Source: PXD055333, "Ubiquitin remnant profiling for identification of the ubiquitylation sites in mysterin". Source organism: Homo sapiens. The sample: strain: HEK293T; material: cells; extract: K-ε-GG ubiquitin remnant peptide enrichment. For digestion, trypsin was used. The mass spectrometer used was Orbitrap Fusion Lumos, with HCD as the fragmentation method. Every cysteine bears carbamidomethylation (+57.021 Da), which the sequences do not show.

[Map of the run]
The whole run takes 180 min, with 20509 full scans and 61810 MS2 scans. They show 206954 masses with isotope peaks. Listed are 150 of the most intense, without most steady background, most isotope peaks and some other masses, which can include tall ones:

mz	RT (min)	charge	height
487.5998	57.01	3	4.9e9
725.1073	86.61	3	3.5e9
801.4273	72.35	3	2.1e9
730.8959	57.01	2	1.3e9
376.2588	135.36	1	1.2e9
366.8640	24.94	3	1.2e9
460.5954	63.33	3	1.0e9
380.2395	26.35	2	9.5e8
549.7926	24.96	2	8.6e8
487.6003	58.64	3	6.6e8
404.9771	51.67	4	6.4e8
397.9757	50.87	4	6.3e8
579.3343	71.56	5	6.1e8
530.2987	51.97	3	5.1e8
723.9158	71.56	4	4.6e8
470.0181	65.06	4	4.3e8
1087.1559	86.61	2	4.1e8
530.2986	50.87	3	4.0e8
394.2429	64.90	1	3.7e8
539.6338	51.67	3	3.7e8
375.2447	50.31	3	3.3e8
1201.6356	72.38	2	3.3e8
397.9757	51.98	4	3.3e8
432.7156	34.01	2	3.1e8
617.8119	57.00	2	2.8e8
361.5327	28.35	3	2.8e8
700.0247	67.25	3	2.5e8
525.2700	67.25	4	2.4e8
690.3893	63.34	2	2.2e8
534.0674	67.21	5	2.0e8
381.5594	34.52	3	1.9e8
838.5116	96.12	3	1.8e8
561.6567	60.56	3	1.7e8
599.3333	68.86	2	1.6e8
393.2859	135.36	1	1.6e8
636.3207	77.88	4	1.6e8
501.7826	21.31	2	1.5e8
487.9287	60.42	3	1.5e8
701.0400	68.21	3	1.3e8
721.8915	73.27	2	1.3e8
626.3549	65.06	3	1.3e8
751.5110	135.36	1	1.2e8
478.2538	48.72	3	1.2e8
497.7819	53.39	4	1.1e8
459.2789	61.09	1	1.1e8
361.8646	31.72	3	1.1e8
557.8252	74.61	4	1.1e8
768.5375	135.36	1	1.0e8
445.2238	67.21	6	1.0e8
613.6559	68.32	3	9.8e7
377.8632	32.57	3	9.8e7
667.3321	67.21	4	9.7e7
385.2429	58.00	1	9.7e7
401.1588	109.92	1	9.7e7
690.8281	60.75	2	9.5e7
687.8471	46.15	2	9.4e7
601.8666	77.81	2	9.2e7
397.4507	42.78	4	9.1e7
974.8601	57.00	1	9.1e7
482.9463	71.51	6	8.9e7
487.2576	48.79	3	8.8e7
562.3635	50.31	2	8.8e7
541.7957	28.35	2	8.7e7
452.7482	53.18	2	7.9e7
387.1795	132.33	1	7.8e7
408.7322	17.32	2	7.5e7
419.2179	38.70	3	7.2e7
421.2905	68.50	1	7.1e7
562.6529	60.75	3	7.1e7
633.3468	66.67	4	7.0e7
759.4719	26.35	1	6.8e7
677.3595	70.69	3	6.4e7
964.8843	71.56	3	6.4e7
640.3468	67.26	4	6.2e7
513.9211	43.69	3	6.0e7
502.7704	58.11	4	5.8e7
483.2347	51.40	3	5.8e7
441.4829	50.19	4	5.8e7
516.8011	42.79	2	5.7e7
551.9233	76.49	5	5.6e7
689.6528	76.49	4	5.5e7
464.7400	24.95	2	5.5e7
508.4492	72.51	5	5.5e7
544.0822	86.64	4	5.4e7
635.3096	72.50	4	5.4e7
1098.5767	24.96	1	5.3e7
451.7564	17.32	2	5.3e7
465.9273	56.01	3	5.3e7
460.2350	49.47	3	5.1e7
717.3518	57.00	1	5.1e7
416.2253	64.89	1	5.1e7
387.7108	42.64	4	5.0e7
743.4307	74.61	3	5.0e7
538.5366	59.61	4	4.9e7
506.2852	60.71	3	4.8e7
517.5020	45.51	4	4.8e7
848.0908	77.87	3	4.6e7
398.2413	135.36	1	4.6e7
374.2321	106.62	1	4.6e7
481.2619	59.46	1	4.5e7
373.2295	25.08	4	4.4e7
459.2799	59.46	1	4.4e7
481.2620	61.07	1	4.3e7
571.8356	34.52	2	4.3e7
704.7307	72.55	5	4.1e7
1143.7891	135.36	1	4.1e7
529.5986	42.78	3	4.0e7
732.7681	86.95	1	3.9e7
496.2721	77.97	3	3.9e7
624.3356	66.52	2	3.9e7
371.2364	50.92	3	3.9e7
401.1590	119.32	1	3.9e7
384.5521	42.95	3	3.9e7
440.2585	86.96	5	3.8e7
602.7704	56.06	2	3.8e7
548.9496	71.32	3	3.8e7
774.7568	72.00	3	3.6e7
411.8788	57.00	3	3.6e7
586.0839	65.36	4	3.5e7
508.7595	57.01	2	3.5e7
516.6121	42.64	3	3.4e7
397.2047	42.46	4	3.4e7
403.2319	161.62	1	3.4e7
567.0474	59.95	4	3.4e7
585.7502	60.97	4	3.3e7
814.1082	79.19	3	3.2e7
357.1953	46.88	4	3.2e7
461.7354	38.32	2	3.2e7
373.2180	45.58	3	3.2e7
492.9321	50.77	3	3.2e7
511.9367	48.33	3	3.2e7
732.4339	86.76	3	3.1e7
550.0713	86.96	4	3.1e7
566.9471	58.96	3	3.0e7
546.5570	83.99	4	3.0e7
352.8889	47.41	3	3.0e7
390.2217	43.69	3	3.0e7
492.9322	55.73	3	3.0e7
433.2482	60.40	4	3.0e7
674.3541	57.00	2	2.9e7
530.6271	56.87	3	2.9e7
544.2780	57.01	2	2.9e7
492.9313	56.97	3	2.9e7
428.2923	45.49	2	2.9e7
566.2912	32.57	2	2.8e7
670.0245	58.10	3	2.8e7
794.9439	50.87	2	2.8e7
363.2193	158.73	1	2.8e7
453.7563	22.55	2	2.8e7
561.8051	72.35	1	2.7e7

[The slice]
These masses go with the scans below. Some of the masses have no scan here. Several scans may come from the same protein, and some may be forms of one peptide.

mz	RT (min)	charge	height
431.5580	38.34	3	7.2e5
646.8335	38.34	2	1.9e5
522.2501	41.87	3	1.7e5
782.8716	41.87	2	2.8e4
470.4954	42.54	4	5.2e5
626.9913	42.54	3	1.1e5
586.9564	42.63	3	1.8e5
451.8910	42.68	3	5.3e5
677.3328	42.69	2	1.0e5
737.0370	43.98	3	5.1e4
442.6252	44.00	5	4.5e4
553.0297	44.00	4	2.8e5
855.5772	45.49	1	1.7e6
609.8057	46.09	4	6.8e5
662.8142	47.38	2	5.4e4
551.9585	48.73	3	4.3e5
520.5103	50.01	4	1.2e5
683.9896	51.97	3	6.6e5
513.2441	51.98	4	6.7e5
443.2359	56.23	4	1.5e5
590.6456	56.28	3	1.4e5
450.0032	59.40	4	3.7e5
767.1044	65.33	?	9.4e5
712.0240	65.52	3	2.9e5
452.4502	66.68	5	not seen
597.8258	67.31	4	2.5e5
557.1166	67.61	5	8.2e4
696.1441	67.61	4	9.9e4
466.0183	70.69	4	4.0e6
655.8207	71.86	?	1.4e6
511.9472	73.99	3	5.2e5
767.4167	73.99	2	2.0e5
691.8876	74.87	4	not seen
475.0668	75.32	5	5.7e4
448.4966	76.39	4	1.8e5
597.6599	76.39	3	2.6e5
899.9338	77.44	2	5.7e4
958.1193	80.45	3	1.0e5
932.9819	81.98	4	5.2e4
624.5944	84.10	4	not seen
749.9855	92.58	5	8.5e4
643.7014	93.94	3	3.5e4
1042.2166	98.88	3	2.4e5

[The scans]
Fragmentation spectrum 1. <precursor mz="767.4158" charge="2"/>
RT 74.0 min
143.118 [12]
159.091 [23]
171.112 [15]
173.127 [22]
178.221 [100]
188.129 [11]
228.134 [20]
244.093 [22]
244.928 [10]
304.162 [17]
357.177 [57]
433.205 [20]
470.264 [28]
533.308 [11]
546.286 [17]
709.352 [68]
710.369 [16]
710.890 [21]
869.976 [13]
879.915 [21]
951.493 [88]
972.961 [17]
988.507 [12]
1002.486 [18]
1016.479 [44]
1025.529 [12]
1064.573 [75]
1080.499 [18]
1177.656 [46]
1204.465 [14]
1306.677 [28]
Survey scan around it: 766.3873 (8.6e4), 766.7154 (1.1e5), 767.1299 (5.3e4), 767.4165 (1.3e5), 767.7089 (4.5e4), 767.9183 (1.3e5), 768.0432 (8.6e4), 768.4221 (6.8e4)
Ion assignments: y6 (951.493), y7 (1064.573), y5 (709.352), b3 (357.177), y8 (1177.656), b4 (470.264), internal-NE (244.093), b2 (228.134), y3 (433.205), y4 (546.286), y2 (304.162)
Interpretation: INELLK(+114.04)YIEER
How sure: high

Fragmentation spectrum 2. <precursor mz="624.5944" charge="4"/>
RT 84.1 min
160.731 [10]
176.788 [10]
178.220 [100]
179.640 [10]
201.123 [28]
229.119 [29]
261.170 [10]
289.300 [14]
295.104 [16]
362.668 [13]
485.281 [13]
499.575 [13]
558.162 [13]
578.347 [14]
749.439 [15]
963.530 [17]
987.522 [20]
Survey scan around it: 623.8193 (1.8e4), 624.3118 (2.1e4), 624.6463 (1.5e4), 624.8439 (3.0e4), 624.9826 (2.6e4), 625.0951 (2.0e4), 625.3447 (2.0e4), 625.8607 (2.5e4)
Ion assignments: b2 (229.119), a2 (201.123), y16^2 (963.530), y11^2 (578.347)
Interpretation: VEEVLNDWK(+114.04)LIGNSLGKPLEK
How sure: very low
Alternatives: VEEVLNDWKLIGNSLGK(+114.04)PLEK (very low); VEEVLNDWKLIGNSLGKPLEK(+114.04) (very low)
The fragments leave the site open.

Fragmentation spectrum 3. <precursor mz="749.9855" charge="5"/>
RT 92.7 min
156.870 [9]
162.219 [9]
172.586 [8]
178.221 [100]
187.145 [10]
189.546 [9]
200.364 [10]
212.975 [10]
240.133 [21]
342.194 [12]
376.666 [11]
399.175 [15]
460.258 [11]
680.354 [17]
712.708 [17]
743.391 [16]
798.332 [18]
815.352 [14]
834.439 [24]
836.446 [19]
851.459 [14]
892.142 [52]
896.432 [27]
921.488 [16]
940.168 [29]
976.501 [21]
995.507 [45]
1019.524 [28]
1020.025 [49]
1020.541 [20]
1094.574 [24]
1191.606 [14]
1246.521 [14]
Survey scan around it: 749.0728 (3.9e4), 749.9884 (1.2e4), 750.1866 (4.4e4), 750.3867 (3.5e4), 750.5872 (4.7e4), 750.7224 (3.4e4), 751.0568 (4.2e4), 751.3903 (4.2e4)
Ion assignments: nothing assigned
Interpretation: no confident match

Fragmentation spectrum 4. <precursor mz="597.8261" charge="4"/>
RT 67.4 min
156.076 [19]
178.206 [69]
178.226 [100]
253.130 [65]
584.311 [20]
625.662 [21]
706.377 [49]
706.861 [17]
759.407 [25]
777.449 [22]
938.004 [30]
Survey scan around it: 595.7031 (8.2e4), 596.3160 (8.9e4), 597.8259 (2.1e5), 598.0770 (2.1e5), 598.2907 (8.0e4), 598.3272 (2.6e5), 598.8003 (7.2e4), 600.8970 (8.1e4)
Ion assignments: y2 (253.130), y12^2 (706.377), y17^2 (938.004), y7 (777.449), y17^3 (625.662), y10^2 (584.311), y1 (156.076)
Interpretation: ISAK(+114.04)AALAHPFFQDVTKPVPH
How sure: fairly high

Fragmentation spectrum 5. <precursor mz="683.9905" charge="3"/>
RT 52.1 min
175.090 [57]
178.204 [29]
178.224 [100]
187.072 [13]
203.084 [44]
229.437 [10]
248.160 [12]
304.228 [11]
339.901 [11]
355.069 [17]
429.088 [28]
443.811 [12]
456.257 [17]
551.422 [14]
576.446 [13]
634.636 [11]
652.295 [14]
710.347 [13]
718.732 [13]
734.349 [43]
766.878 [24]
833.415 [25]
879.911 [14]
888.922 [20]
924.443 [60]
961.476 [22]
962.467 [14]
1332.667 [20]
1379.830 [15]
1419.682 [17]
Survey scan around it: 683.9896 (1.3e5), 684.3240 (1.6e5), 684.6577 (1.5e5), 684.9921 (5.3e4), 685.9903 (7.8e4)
Ion assignments: y15^2 (924.443), a2 (175.090), b2 (203.084), y6 (734.349), y7 (833.415), y12^2 (766.878), y8 (961.476), y10 (1332.667), y14^2 (888.922), y11 (1419.682), y4 (456.257), y14-18^2 (879.911), internal-AD (187.072), y11^2 (710.347), y2 (248.160)
Interpretation: AMADELSEK(+114.04)QVYDAHTK
How sure: high

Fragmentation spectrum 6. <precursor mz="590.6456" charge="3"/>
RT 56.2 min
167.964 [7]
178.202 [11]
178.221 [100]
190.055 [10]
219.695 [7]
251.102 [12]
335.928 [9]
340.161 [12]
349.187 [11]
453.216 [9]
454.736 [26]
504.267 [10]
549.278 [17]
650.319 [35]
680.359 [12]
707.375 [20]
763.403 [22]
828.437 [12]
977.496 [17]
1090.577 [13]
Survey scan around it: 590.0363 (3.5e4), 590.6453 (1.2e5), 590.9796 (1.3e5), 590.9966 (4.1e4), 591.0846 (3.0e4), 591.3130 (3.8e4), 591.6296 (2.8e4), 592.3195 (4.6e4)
Ion assignments: y6 (650.319), b7^2 (454.736), y7 (763.403), y13^2 (707.375), y9 (977.496), y5 (549.278), y10 (1090.577), b5 (680.359), y14^2 (828.437), b2-17 (340.161), y3 (349.187), b8^2 (504.267)
Interpretation: NK(+114.04)VSHIDVITAEMAK
How sure: high

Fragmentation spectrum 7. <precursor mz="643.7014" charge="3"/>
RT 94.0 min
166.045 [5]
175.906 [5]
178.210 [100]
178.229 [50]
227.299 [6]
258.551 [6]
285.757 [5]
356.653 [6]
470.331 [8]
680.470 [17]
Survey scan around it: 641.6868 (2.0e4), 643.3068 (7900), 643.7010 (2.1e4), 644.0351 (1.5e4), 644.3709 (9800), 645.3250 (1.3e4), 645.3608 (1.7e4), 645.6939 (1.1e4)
Ion assignments: y6 (680.470), y4 (470.331)
Interpretation: K(+114.04)FMDASALTGIPLPLIK
How sure: low

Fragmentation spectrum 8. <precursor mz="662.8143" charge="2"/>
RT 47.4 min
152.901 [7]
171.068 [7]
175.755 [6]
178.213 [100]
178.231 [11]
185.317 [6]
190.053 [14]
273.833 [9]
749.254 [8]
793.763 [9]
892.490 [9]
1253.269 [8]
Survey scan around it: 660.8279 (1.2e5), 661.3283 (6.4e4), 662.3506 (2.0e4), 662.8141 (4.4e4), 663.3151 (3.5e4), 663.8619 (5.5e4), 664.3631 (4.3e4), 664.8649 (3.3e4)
Ion assignments: b1 (190.053), y6 (892.490)
Interpretation: (+42.01)-M(+15.99)ENFQK(+114.04)VEK
How sure: medium
Alternatives: (+42.01)-M(+15.99)ENFQKVEK(+114.04) (very low)
The fragments leave the site open.

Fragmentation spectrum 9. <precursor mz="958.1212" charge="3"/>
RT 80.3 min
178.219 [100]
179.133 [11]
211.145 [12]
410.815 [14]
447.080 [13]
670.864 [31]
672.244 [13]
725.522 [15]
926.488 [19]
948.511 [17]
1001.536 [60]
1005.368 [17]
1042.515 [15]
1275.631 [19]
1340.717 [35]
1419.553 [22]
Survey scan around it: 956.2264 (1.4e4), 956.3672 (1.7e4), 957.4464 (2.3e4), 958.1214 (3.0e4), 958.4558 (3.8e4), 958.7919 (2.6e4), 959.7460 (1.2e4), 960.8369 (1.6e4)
Ion assignments: y8 (1001.536), y11 (1340.717), y11^2 (670.864), b14 (1419.553), b10 (1005.368)
Interpretation: MGDEGGESELLGEDLPLEPSVTK(+114.04)AER
How sure: low

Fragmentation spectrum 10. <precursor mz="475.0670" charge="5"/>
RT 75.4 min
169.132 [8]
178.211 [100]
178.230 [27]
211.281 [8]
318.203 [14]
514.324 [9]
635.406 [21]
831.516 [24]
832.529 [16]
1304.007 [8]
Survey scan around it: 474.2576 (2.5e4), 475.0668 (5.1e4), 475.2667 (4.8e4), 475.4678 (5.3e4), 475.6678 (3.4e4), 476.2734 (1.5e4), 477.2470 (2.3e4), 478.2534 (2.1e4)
Ion assignments: y7 (831.516), y5 (635.406), y5^2 (318.203)
Interpretation: AALAHPFFQDVTK(+114.04)PVPHLRL
How sure: low

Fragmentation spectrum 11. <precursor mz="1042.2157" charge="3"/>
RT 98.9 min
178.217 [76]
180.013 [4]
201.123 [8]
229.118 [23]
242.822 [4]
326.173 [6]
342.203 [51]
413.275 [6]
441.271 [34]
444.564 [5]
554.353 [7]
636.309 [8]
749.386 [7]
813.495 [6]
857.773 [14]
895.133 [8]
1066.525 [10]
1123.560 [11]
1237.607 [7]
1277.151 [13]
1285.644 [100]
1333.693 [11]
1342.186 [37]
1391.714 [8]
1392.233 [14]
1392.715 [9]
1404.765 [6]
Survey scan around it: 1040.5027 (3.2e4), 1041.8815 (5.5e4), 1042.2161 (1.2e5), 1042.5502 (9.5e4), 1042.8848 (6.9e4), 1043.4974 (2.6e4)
Ion assignments: nothing assigned
Interpretation: unknown

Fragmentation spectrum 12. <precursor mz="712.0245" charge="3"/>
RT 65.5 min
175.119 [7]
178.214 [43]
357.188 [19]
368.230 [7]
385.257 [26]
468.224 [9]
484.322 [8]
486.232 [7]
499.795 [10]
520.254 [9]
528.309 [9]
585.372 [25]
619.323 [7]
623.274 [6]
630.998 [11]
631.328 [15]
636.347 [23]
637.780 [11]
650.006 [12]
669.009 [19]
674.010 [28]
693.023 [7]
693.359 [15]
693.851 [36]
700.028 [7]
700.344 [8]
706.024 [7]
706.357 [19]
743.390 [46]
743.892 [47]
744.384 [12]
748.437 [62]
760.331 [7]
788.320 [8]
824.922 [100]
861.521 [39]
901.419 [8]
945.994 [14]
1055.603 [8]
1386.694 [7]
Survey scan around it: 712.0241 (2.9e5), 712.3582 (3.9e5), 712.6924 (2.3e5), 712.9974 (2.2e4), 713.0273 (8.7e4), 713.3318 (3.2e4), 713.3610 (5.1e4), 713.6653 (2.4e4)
Ion assignments: y14^2 (824.922), y6 (748.437), y13^2 M+1 (743.892), y13^2 (743.390), y7 (861.521), y12^2 (693.851), y3 (385.257), y5 (585.372), y11^2 (636.347), internal-GGK(+114.04) (357.188), y17^3 (669.009), p-17^3 (706.357), y15^3 M+1 (631.328), y15^2 (945.994), y16^3 (650.006), y15^3 (630.998), y8^2 (499.795), internal-GGK(+114.04)Y (520.254), y9^2 (528.309), b4-18 (468.224), y9 (1055.603), y4 (484.322), p-18^3 (706.024), y12 (1386.694), y1 (175.119), y3-17 (368.230), b4 (486.232)
Interpretation: (+42.01)-SGGK(+114.04)YVDSEGHLYTVPIR
How sure: high

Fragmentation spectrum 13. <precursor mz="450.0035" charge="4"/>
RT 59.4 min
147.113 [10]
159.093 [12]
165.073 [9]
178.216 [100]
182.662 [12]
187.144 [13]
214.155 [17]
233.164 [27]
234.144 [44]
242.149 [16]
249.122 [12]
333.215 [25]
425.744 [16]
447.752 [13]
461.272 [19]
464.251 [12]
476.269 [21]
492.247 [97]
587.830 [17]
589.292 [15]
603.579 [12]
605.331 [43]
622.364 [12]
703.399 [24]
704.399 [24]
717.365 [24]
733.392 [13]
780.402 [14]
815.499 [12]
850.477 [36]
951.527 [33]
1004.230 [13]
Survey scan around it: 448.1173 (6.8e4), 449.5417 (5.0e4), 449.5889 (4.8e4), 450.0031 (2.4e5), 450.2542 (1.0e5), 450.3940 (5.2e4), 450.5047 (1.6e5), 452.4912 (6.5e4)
Ion assignments: b4 (492.247), y2 (234.144), b5 (605.331), y6 (850.477), y7 (951.527), y3 (333.215), y7^2 (476.269), y4 (461.272), internal-IQ-28 (214.155), y9-18^2 (587.830), internal-IQ (242.149), y6^2 (425.744), b6 (733.392), a4 (464.251), internal-TF (249.122), y1 (147.113)
Interpretation: KYEAIQLTFK(+114.04)QVSK
How sure: high

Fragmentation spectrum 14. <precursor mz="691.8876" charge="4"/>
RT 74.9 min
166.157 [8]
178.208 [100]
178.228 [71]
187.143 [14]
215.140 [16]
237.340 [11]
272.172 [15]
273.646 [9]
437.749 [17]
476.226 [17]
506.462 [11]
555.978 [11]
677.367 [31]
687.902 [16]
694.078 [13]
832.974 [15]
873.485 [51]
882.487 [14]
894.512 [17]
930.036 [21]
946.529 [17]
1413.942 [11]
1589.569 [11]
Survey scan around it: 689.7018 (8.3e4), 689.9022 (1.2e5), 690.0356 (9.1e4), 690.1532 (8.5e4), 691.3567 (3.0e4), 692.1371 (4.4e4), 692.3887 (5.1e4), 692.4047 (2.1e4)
Ion assignments: y7 (873.485), y5 (677.367), b4 (476.226), b15^2 (946.529), y2 (272.172), b13^2 (832.974)
Interpretation: (-17.03)-QHVQILK(+114.04)QRPLPEVQPVEIYPR
How sure: fairly high

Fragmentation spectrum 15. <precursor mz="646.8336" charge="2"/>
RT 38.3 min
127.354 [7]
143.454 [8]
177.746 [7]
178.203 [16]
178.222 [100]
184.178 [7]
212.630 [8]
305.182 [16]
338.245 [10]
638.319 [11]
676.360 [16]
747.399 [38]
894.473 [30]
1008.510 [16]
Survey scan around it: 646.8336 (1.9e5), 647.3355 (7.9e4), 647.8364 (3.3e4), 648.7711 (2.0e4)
Ion assignments: y6 (747.399), y7 (894.473), y5 (676.360), y8 (1008.510), y3 (305.182), p-17^2 (638.319)
Interpretation: LGNNFAEK(+114.04)GTK
How sure: fairly high

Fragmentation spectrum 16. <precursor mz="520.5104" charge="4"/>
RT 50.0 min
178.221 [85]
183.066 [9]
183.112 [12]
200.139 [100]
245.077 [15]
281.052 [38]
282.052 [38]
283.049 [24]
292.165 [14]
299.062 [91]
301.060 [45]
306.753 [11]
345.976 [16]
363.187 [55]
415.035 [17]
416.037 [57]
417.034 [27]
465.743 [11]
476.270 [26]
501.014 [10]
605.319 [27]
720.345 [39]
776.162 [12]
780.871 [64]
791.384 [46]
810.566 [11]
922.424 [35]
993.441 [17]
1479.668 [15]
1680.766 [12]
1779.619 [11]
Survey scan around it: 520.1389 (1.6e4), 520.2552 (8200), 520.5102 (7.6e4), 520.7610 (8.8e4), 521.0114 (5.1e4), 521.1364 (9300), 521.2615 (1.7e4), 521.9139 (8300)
Ion assignments: a2 (200.139), y13^2 (780.871), y3 (363.187), y7 (791.384), y6 (720.345), y8 (922.424), y5 (605.319), y4 (476.270), y9 (993.441), internal-DE (245.077), internal-YK (292.165)
Interpretation: NIYKPNNK(+114.04)AMADELSEK
How sure: medium
Alternatives: NIYK(+114.04)PNNKAMADELSEK (very low)
The fragments leave the site open.

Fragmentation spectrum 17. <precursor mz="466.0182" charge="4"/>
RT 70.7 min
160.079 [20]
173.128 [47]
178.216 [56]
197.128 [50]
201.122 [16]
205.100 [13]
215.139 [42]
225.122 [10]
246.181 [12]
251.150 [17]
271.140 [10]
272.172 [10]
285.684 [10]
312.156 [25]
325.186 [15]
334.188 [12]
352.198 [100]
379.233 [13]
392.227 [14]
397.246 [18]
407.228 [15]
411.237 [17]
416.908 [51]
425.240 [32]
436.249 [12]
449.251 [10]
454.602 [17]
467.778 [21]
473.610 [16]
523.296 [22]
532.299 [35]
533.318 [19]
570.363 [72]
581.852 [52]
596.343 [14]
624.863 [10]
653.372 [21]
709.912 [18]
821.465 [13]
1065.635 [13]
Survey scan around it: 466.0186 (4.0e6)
Ion assignments: y5 (570.363), a2 (215.139), y9^2 (532.299), b4-18 (425.240), b3-18 (312.156), y9-18^2 (523.296), y10^2 (653.372), y8^2 (467.778), y11^2 (709.912), y7^2 (411.237), y11^3 (473.610), internal-PNI (325.186), y7 (821.465), y2 (246.181), b2-18 (225.122), y5^2 (285.684)
Interpretation: EISLLK(+114.04)ELNHPNIVK
How sure: high

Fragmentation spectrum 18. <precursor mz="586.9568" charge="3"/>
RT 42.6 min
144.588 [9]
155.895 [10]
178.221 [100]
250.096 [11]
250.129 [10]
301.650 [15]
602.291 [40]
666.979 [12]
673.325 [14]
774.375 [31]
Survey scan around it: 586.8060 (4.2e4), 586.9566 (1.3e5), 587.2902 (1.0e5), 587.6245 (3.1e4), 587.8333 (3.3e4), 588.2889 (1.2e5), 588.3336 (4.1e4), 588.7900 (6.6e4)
Ion assignments: y5 (602.291), y7 (774.375), y5^2 (301.650), y6 (673.325)
Interpretation: QGK(+114.04)INQMATAPDSQR
How sure: low

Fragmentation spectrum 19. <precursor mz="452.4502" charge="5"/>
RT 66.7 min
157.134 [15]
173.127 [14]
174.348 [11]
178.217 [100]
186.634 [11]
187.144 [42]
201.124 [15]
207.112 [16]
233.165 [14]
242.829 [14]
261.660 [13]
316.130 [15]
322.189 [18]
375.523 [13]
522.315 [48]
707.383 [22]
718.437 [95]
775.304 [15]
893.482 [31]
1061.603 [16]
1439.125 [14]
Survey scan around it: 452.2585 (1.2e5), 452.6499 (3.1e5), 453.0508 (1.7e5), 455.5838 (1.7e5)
Ion assignments: y6 (718.437), y4 (522.315), internal-LAH (322.189), y8 (1061.603), y4^2 (261.660)
Interpretation: AALAHPFFQDVTK(+114.04)PVPHLR
How sure: low

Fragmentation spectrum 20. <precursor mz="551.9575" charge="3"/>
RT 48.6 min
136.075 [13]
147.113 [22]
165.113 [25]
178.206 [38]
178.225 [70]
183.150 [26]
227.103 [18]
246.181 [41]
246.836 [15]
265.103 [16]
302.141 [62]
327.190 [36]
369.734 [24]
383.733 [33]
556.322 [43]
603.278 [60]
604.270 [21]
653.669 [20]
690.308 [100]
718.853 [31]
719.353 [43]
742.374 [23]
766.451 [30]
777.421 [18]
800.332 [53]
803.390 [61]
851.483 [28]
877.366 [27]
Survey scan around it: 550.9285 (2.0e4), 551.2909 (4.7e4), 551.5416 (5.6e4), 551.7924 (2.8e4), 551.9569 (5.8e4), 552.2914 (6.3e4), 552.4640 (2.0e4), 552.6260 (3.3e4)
Ion assignments: y6 (690.308), y5^2 (302.141), y7 (803.390), y5 (603.278), b8 (851.483), y13^2 (742.374)
Interpretation: LGPAGNK(+114.04)VISPSEDR
How sure: fairly high

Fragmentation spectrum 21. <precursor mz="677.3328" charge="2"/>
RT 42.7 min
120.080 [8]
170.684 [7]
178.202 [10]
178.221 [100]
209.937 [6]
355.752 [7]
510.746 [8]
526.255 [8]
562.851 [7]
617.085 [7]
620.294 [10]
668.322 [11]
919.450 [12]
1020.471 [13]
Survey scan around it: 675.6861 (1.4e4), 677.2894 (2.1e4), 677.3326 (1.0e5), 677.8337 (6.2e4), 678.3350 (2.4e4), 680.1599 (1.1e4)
Ion assignments: y8 (1020.471), b8 (919.450), p-18^2 (668.322), y5 (620.294), imm(F) (120.080), y8^2 (510.746)
Interpretation: VSFTGK(+114.04)QGEMR
How sure: fairly high

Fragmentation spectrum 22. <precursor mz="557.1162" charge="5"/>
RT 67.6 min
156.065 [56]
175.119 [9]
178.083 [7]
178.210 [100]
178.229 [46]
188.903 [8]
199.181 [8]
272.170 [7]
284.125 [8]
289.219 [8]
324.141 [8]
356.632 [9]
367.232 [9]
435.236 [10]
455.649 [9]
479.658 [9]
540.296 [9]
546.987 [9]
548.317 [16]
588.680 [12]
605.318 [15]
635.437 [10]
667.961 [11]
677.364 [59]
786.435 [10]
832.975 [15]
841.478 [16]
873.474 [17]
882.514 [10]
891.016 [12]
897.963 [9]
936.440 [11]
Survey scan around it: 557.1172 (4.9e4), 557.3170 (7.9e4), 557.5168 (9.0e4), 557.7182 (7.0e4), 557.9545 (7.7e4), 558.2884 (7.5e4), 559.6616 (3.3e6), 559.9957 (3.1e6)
Compared with scan 14, this peptide measures about 17.02 Da heavier. Recurring here: scan 14's y2, y5 and y7. Moved by the same mass, divided by the ion's charge: scan 14's b13^2 to 841.478.
Ion assignments: y5 (677.364), y7 (873.474), b13^2 (841.478), y4 (548.317), b13-17^2 (832.975), b14^2 (891.016), b14-17^2 (882.514), y3 (435.236), y1 (175.119), y2 (272.170)
Interpretation: QHVQILK(+114.04)QRPLPEVQPVEIYPR
How sure: fairly high

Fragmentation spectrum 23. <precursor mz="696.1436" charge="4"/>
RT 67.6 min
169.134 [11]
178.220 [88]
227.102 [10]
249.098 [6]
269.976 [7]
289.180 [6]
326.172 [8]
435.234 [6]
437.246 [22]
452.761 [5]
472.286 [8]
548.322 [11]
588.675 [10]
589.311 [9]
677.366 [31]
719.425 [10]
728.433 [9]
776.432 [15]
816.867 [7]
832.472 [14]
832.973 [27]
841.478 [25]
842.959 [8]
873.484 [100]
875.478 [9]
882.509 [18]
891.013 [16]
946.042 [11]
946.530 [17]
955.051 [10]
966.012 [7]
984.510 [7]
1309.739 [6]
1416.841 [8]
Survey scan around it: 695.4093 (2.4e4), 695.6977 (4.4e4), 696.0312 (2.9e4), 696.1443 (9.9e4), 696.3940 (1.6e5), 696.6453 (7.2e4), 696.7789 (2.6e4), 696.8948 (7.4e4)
Same neutral mass as scan 22, at another charge and at about the same time. The peaks in common include that scan's b13^2, b14^2, y3, y4, y5 and y7.
Ion assignments: y7 (873.484), y5 (677.366), b13-17^2 (832.973), b13^2 (841.478), y7^2 (437.246), b14-17^2 (882.509), b15-17^2 (946.530), b14^2 (891.013), y6 (776.432), b13-18^2 (832.472), y4 (548.322), b15-18^2 (946.042), b6 (719.425), b15^2 (955.051), internal-PE (227.102), b5-17 (589.311), b11^2 (728.433), b7-18^2 (472.286), internal-PEV (326.172), y8-17 (984.510), b2-17 (249.098), y3 (435.234)
Interpretation: QHVQILK(+114.04)QRPLPEVQPVEIYPR
How sure: fairly high

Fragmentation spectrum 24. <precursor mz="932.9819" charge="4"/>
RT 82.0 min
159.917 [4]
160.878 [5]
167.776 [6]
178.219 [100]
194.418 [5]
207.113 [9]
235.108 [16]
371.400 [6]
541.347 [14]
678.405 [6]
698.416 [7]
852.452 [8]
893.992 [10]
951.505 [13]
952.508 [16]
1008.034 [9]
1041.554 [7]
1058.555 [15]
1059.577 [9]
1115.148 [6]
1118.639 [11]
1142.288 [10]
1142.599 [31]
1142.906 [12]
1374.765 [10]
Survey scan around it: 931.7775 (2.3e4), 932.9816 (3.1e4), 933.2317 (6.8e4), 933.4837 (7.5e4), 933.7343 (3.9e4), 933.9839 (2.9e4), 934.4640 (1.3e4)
Ion assignments: b2 (235.108), y18^2 (1058.555), y5 (541.347), y16^2 (951.505), y10 (1118.639), y15^2 (893.992), a2 (207.113), y17^2 (1008.034), y6 (678.405)
Interpretation: AYAPEQLQK(+114.04)QDNLTIDTQYYLAQQIHPVVAR
How sure: fairly high

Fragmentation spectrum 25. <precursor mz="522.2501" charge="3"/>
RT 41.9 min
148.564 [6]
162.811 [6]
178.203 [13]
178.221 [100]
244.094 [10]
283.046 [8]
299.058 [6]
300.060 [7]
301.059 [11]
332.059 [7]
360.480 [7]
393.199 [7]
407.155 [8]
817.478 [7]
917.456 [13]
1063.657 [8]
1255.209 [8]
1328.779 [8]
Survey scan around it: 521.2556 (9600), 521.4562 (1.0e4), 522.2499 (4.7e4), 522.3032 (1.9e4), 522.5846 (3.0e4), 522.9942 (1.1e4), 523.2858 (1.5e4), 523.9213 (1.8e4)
Ion assignments: y7 (917.456), b2 (244.094), b3 (407.155)
Interpretation: NEYLQADEANK(+114.04)R
How sure: fairly high

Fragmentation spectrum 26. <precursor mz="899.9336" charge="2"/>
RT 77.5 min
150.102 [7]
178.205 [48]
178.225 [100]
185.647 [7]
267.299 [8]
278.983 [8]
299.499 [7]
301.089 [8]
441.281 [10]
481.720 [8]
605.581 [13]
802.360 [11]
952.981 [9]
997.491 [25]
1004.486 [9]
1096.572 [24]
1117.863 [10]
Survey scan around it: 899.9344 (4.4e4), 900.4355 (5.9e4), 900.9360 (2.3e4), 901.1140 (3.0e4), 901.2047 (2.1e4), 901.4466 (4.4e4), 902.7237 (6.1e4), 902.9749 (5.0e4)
Ion assignments: y9 (997.491), y10 (1096.572), b6 (802.360)
Interpretation: (-17.03)-QDFSK(+114.04)VVPPLDEDGR
How sure: low

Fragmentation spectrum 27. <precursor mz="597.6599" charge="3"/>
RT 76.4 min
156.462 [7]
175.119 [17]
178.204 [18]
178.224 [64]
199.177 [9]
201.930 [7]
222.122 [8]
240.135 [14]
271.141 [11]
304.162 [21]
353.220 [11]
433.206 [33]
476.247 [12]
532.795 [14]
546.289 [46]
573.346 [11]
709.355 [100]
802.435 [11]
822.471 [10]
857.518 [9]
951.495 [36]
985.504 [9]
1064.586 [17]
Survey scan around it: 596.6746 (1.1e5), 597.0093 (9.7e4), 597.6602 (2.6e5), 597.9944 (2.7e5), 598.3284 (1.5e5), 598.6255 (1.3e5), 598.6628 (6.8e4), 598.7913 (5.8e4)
Relative to scan 1, the neutral mass is about 257.14 Da heavier. Recurring here: scan 1's y2, y3, y4, y5, y6 and y7.
Ion assignments: y5 (709.355), y4 (546.289), y6 (951.495), y3 (433.206), y2 (304.162), y1 (175.119), y7 (1064.586), b2-18 (240.135), y7^2 (532.795), y6^2 (476.247), b3-18 (353.220), b7-18 (822.471)
Interpretation: EKINELLK(+114.04)YIEER
How sure: high

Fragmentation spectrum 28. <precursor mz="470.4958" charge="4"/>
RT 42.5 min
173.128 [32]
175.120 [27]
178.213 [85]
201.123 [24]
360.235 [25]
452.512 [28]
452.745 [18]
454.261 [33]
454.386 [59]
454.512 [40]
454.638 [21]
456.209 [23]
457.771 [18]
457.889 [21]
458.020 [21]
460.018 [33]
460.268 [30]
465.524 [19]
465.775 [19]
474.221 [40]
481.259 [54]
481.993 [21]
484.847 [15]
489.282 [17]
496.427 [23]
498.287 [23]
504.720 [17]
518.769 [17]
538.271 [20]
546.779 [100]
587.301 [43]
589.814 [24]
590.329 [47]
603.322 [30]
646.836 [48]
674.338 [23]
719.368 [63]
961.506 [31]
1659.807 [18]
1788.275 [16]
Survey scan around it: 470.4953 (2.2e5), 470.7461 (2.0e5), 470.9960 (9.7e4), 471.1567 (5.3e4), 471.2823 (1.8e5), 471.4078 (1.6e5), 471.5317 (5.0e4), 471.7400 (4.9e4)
Ion assignments: y8^2 (546.779), y6 (719.368), y7^2 (481.259), y10^2 (646.836), y5 (590.329), b5 (587.301), b4 (474.221), internal-SI-28 (173.128), y7 (961.506), y9^2 (603.322), y1 (175.120), y3 (360.235), internal-SI (201.123), b6 (674.338), b4-18 (456.209), y8-17^2 (538.271), y4 (489.282)
Interpretation: KEESISLMK(+114.04)ETEGKR
How sure: high

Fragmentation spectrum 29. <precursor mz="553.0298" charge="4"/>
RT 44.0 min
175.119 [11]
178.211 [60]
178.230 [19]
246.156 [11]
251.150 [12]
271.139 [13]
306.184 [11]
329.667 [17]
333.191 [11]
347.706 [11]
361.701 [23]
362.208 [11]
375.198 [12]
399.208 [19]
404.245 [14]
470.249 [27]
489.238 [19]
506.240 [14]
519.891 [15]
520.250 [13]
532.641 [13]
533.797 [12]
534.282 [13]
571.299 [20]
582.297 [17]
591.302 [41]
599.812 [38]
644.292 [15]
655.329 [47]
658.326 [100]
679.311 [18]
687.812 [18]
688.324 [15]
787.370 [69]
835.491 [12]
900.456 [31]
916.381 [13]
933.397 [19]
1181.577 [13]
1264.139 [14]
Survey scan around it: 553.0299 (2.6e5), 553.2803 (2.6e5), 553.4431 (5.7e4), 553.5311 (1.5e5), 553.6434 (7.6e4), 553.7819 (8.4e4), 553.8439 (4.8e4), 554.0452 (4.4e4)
Ion assignments: y6 (658.326), y7 (787.370), b11^2 (655.329), b10^2 (591.302), y8 (900.456), y4 (470.249), b5^2 (361.701), y5 (571.299), y3 (399.208), y13^2 (687.812), y13-17^2 (679.311), b10-18^2 (582.297), y6^2 (329.667), y12^2 (644.292), y9-17^2 (506.240), b10 (1181.577), b6 (835.491), internal-LH (251.150), y1 (175.119)
Interpretation: TK(+114.04)LHQLSGSDQLESTAHSR
How sure: high

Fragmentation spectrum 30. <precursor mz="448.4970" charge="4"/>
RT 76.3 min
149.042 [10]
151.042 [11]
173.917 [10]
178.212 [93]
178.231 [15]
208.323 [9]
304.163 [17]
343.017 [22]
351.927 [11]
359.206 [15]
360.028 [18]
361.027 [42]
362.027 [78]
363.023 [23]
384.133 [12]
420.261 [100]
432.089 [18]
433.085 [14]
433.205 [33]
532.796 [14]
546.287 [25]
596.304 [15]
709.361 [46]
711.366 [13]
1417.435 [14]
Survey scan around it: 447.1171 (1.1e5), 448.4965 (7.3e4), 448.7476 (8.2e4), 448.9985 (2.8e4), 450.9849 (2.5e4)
Same neutral mass as scan 27, in a different charge state and at about the same time. The peaks in common include scan 27's y2, y3, y4, y5 and y7^2.
Ion assignments: y5 (709.361), y3 (433.205), y4 (546.287), y2 (304.163), b5-18 (596.304), y7^2 (532.796)
Interpretation: EKINELLK(+114.04)YIEER
How sure: fairly high

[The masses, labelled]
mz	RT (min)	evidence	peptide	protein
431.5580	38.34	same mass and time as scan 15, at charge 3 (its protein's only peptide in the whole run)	LGNNFAEK(+114.04)GTK	NSG1 (rests on one peptide)
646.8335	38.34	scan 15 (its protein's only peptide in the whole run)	LGNNFAEK(+114.04)GTK	NSG1 (rests on one peptide)
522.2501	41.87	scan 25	NEYLQADEANK(+114.04)R	RNF14
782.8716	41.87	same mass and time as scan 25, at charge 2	NEYLQADEANK(+114.04)R	RNF14
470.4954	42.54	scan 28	KEESISLMK(+114.04)ETEGKR	SMC3
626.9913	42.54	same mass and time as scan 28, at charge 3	KEESISLMK(+114.04)ETEGKR	SMC3
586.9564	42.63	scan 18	QGK(+114.04)INQMATAPDSQR (uncertain)	SMC3, if the peptide is right
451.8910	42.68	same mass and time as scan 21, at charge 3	VSFTGK(+114.04)QGEMR	SMC3
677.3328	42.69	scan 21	VSFTGK(+114.04)QGEMR	SMC3
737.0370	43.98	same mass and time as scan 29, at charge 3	TK(+114.04)LHQLSGSDQLESTAHSR	SPAG9
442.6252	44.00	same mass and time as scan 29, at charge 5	TK(+114.04)LHQLSGSDQLESTAHSR	SPAG9
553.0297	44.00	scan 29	TK(+114.04)LHQLSGSDQLESTAHSR	SPAG9
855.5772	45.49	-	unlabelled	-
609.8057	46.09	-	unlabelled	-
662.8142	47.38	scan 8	(+42.01)-M(+15.99)ENFQK(+114.04)VEK (site uncertain)	CDK2
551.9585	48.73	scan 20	LGPAGNK(+114.04)VISPSEDR	PRKCA
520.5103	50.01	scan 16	NIYKPNNK(+114.04)AMADELSEK (site uncertain)	CAV1
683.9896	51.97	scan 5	AMADELSEK(+114.04)QVYDAHTK	CAV1
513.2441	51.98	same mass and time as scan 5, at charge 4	AMADELSEK(+114.04)QVYDAHTK	CAV1
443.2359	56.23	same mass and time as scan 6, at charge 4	NK(+114.04)VSHIDVITAEMAK	SMC3
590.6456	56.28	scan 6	NK(+114.04)VSHIDVITAEMAK	SMC3
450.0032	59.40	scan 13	KYEAIQLTFK(+114.04)QVSK	SMC3
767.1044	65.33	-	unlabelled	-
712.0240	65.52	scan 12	(+42.01)-SGGK(+114.04)YVDSEGHLYTVPIR	CAV1
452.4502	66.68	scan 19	AALAHPFFQDVTK(+114.04)PVPHLR (uncertain)	CDK2, if the peptide is right
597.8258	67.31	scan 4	ISAK(+114.04)AALAHPFFQDVTKPVPH	CDK2
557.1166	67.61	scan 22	QHVQILK(+114.04)QRPLPEVQPVEIYPR	TRIM59 (or a close relative)
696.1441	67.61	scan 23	QHVQILK(+114.04)QRPLPEVQPVEIYPR	TRIM59 (or a close relative)
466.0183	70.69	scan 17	EISLLK(+114.04)ELNHPNIVK	CDK2
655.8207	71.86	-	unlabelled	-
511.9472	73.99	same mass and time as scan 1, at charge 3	INELLK(+114.04)YIEER	SMC3
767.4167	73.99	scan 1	INELLK(+114.04)YIEER	SMC3
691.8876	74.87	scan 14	(-17.03)-QHVQILK(+114.04)QRPLPEVQPVEIYPR	TRIM59 (or a close relative)
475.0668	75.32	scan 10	AALAHPFFQDVTK(+114.04)PVPHLRL (uncertain)	CDK2, if the peptide is right
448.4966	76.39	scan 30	EKINELLK(+114.04)YIEER	SMC3
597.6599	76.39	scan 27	EKINELLK(+114.04)YIEER	SMC3
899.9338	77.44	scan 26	(-17.03)-QDFSK(+114.04)VVPPLDEDGR (uncertain)	CDK2, if the peptide is right
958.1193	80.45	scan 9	MGDEGGESELLGEDLPLEPSVTK(+114.04)AER (uncertain)	SPAG9, if the peptide is right
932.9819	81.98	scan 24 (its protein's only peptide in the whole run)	AYAPEQLQK(+114.04)QDNLTIDTQYYLAQQIHPVVAR	POLA1 (rests on one peptide)
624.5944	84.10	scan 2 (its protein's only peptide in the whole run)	VEEVLNDWK(+114.04)LIGNSLGKPLEK (only a guess)	RAB3GAP1, if the peptide is right (rests on one peptide)
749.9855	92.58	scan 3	unlabelled	-
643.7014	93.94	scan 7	K(+114.04)FMDASALTGIPLPLIK (uncertain)	CDK2, if the peptide is right
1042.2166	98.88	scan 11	unlabelled	-

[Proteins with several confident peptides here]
- Scans 1, 6, 13, 21, 27, 28 and 30: 6 peptides of Structural maintenance of chromosomes protein 3 (SMC3, Q9UQE7). These scans cover residues 172-199, 1025-1038, 1100-1110 and 1193-1207 of its 1217 residues. Scan 18 may belong here too.
- Scans 4, 8 and 17: 3 peptides of Cyclin-dependent kinase 2 (CDK2, P24941). These scans cover residues 1-9, 51-65 and 275-295 of its 298 residues. Scans 7, 10, 19 and 26 may belong here too.
- Scans 5, 12 and 16: 3 peptides of Caveolin-1 (CAV1, Q03135). These scans cover residues 2-19 and 23-47 of its 178 residues.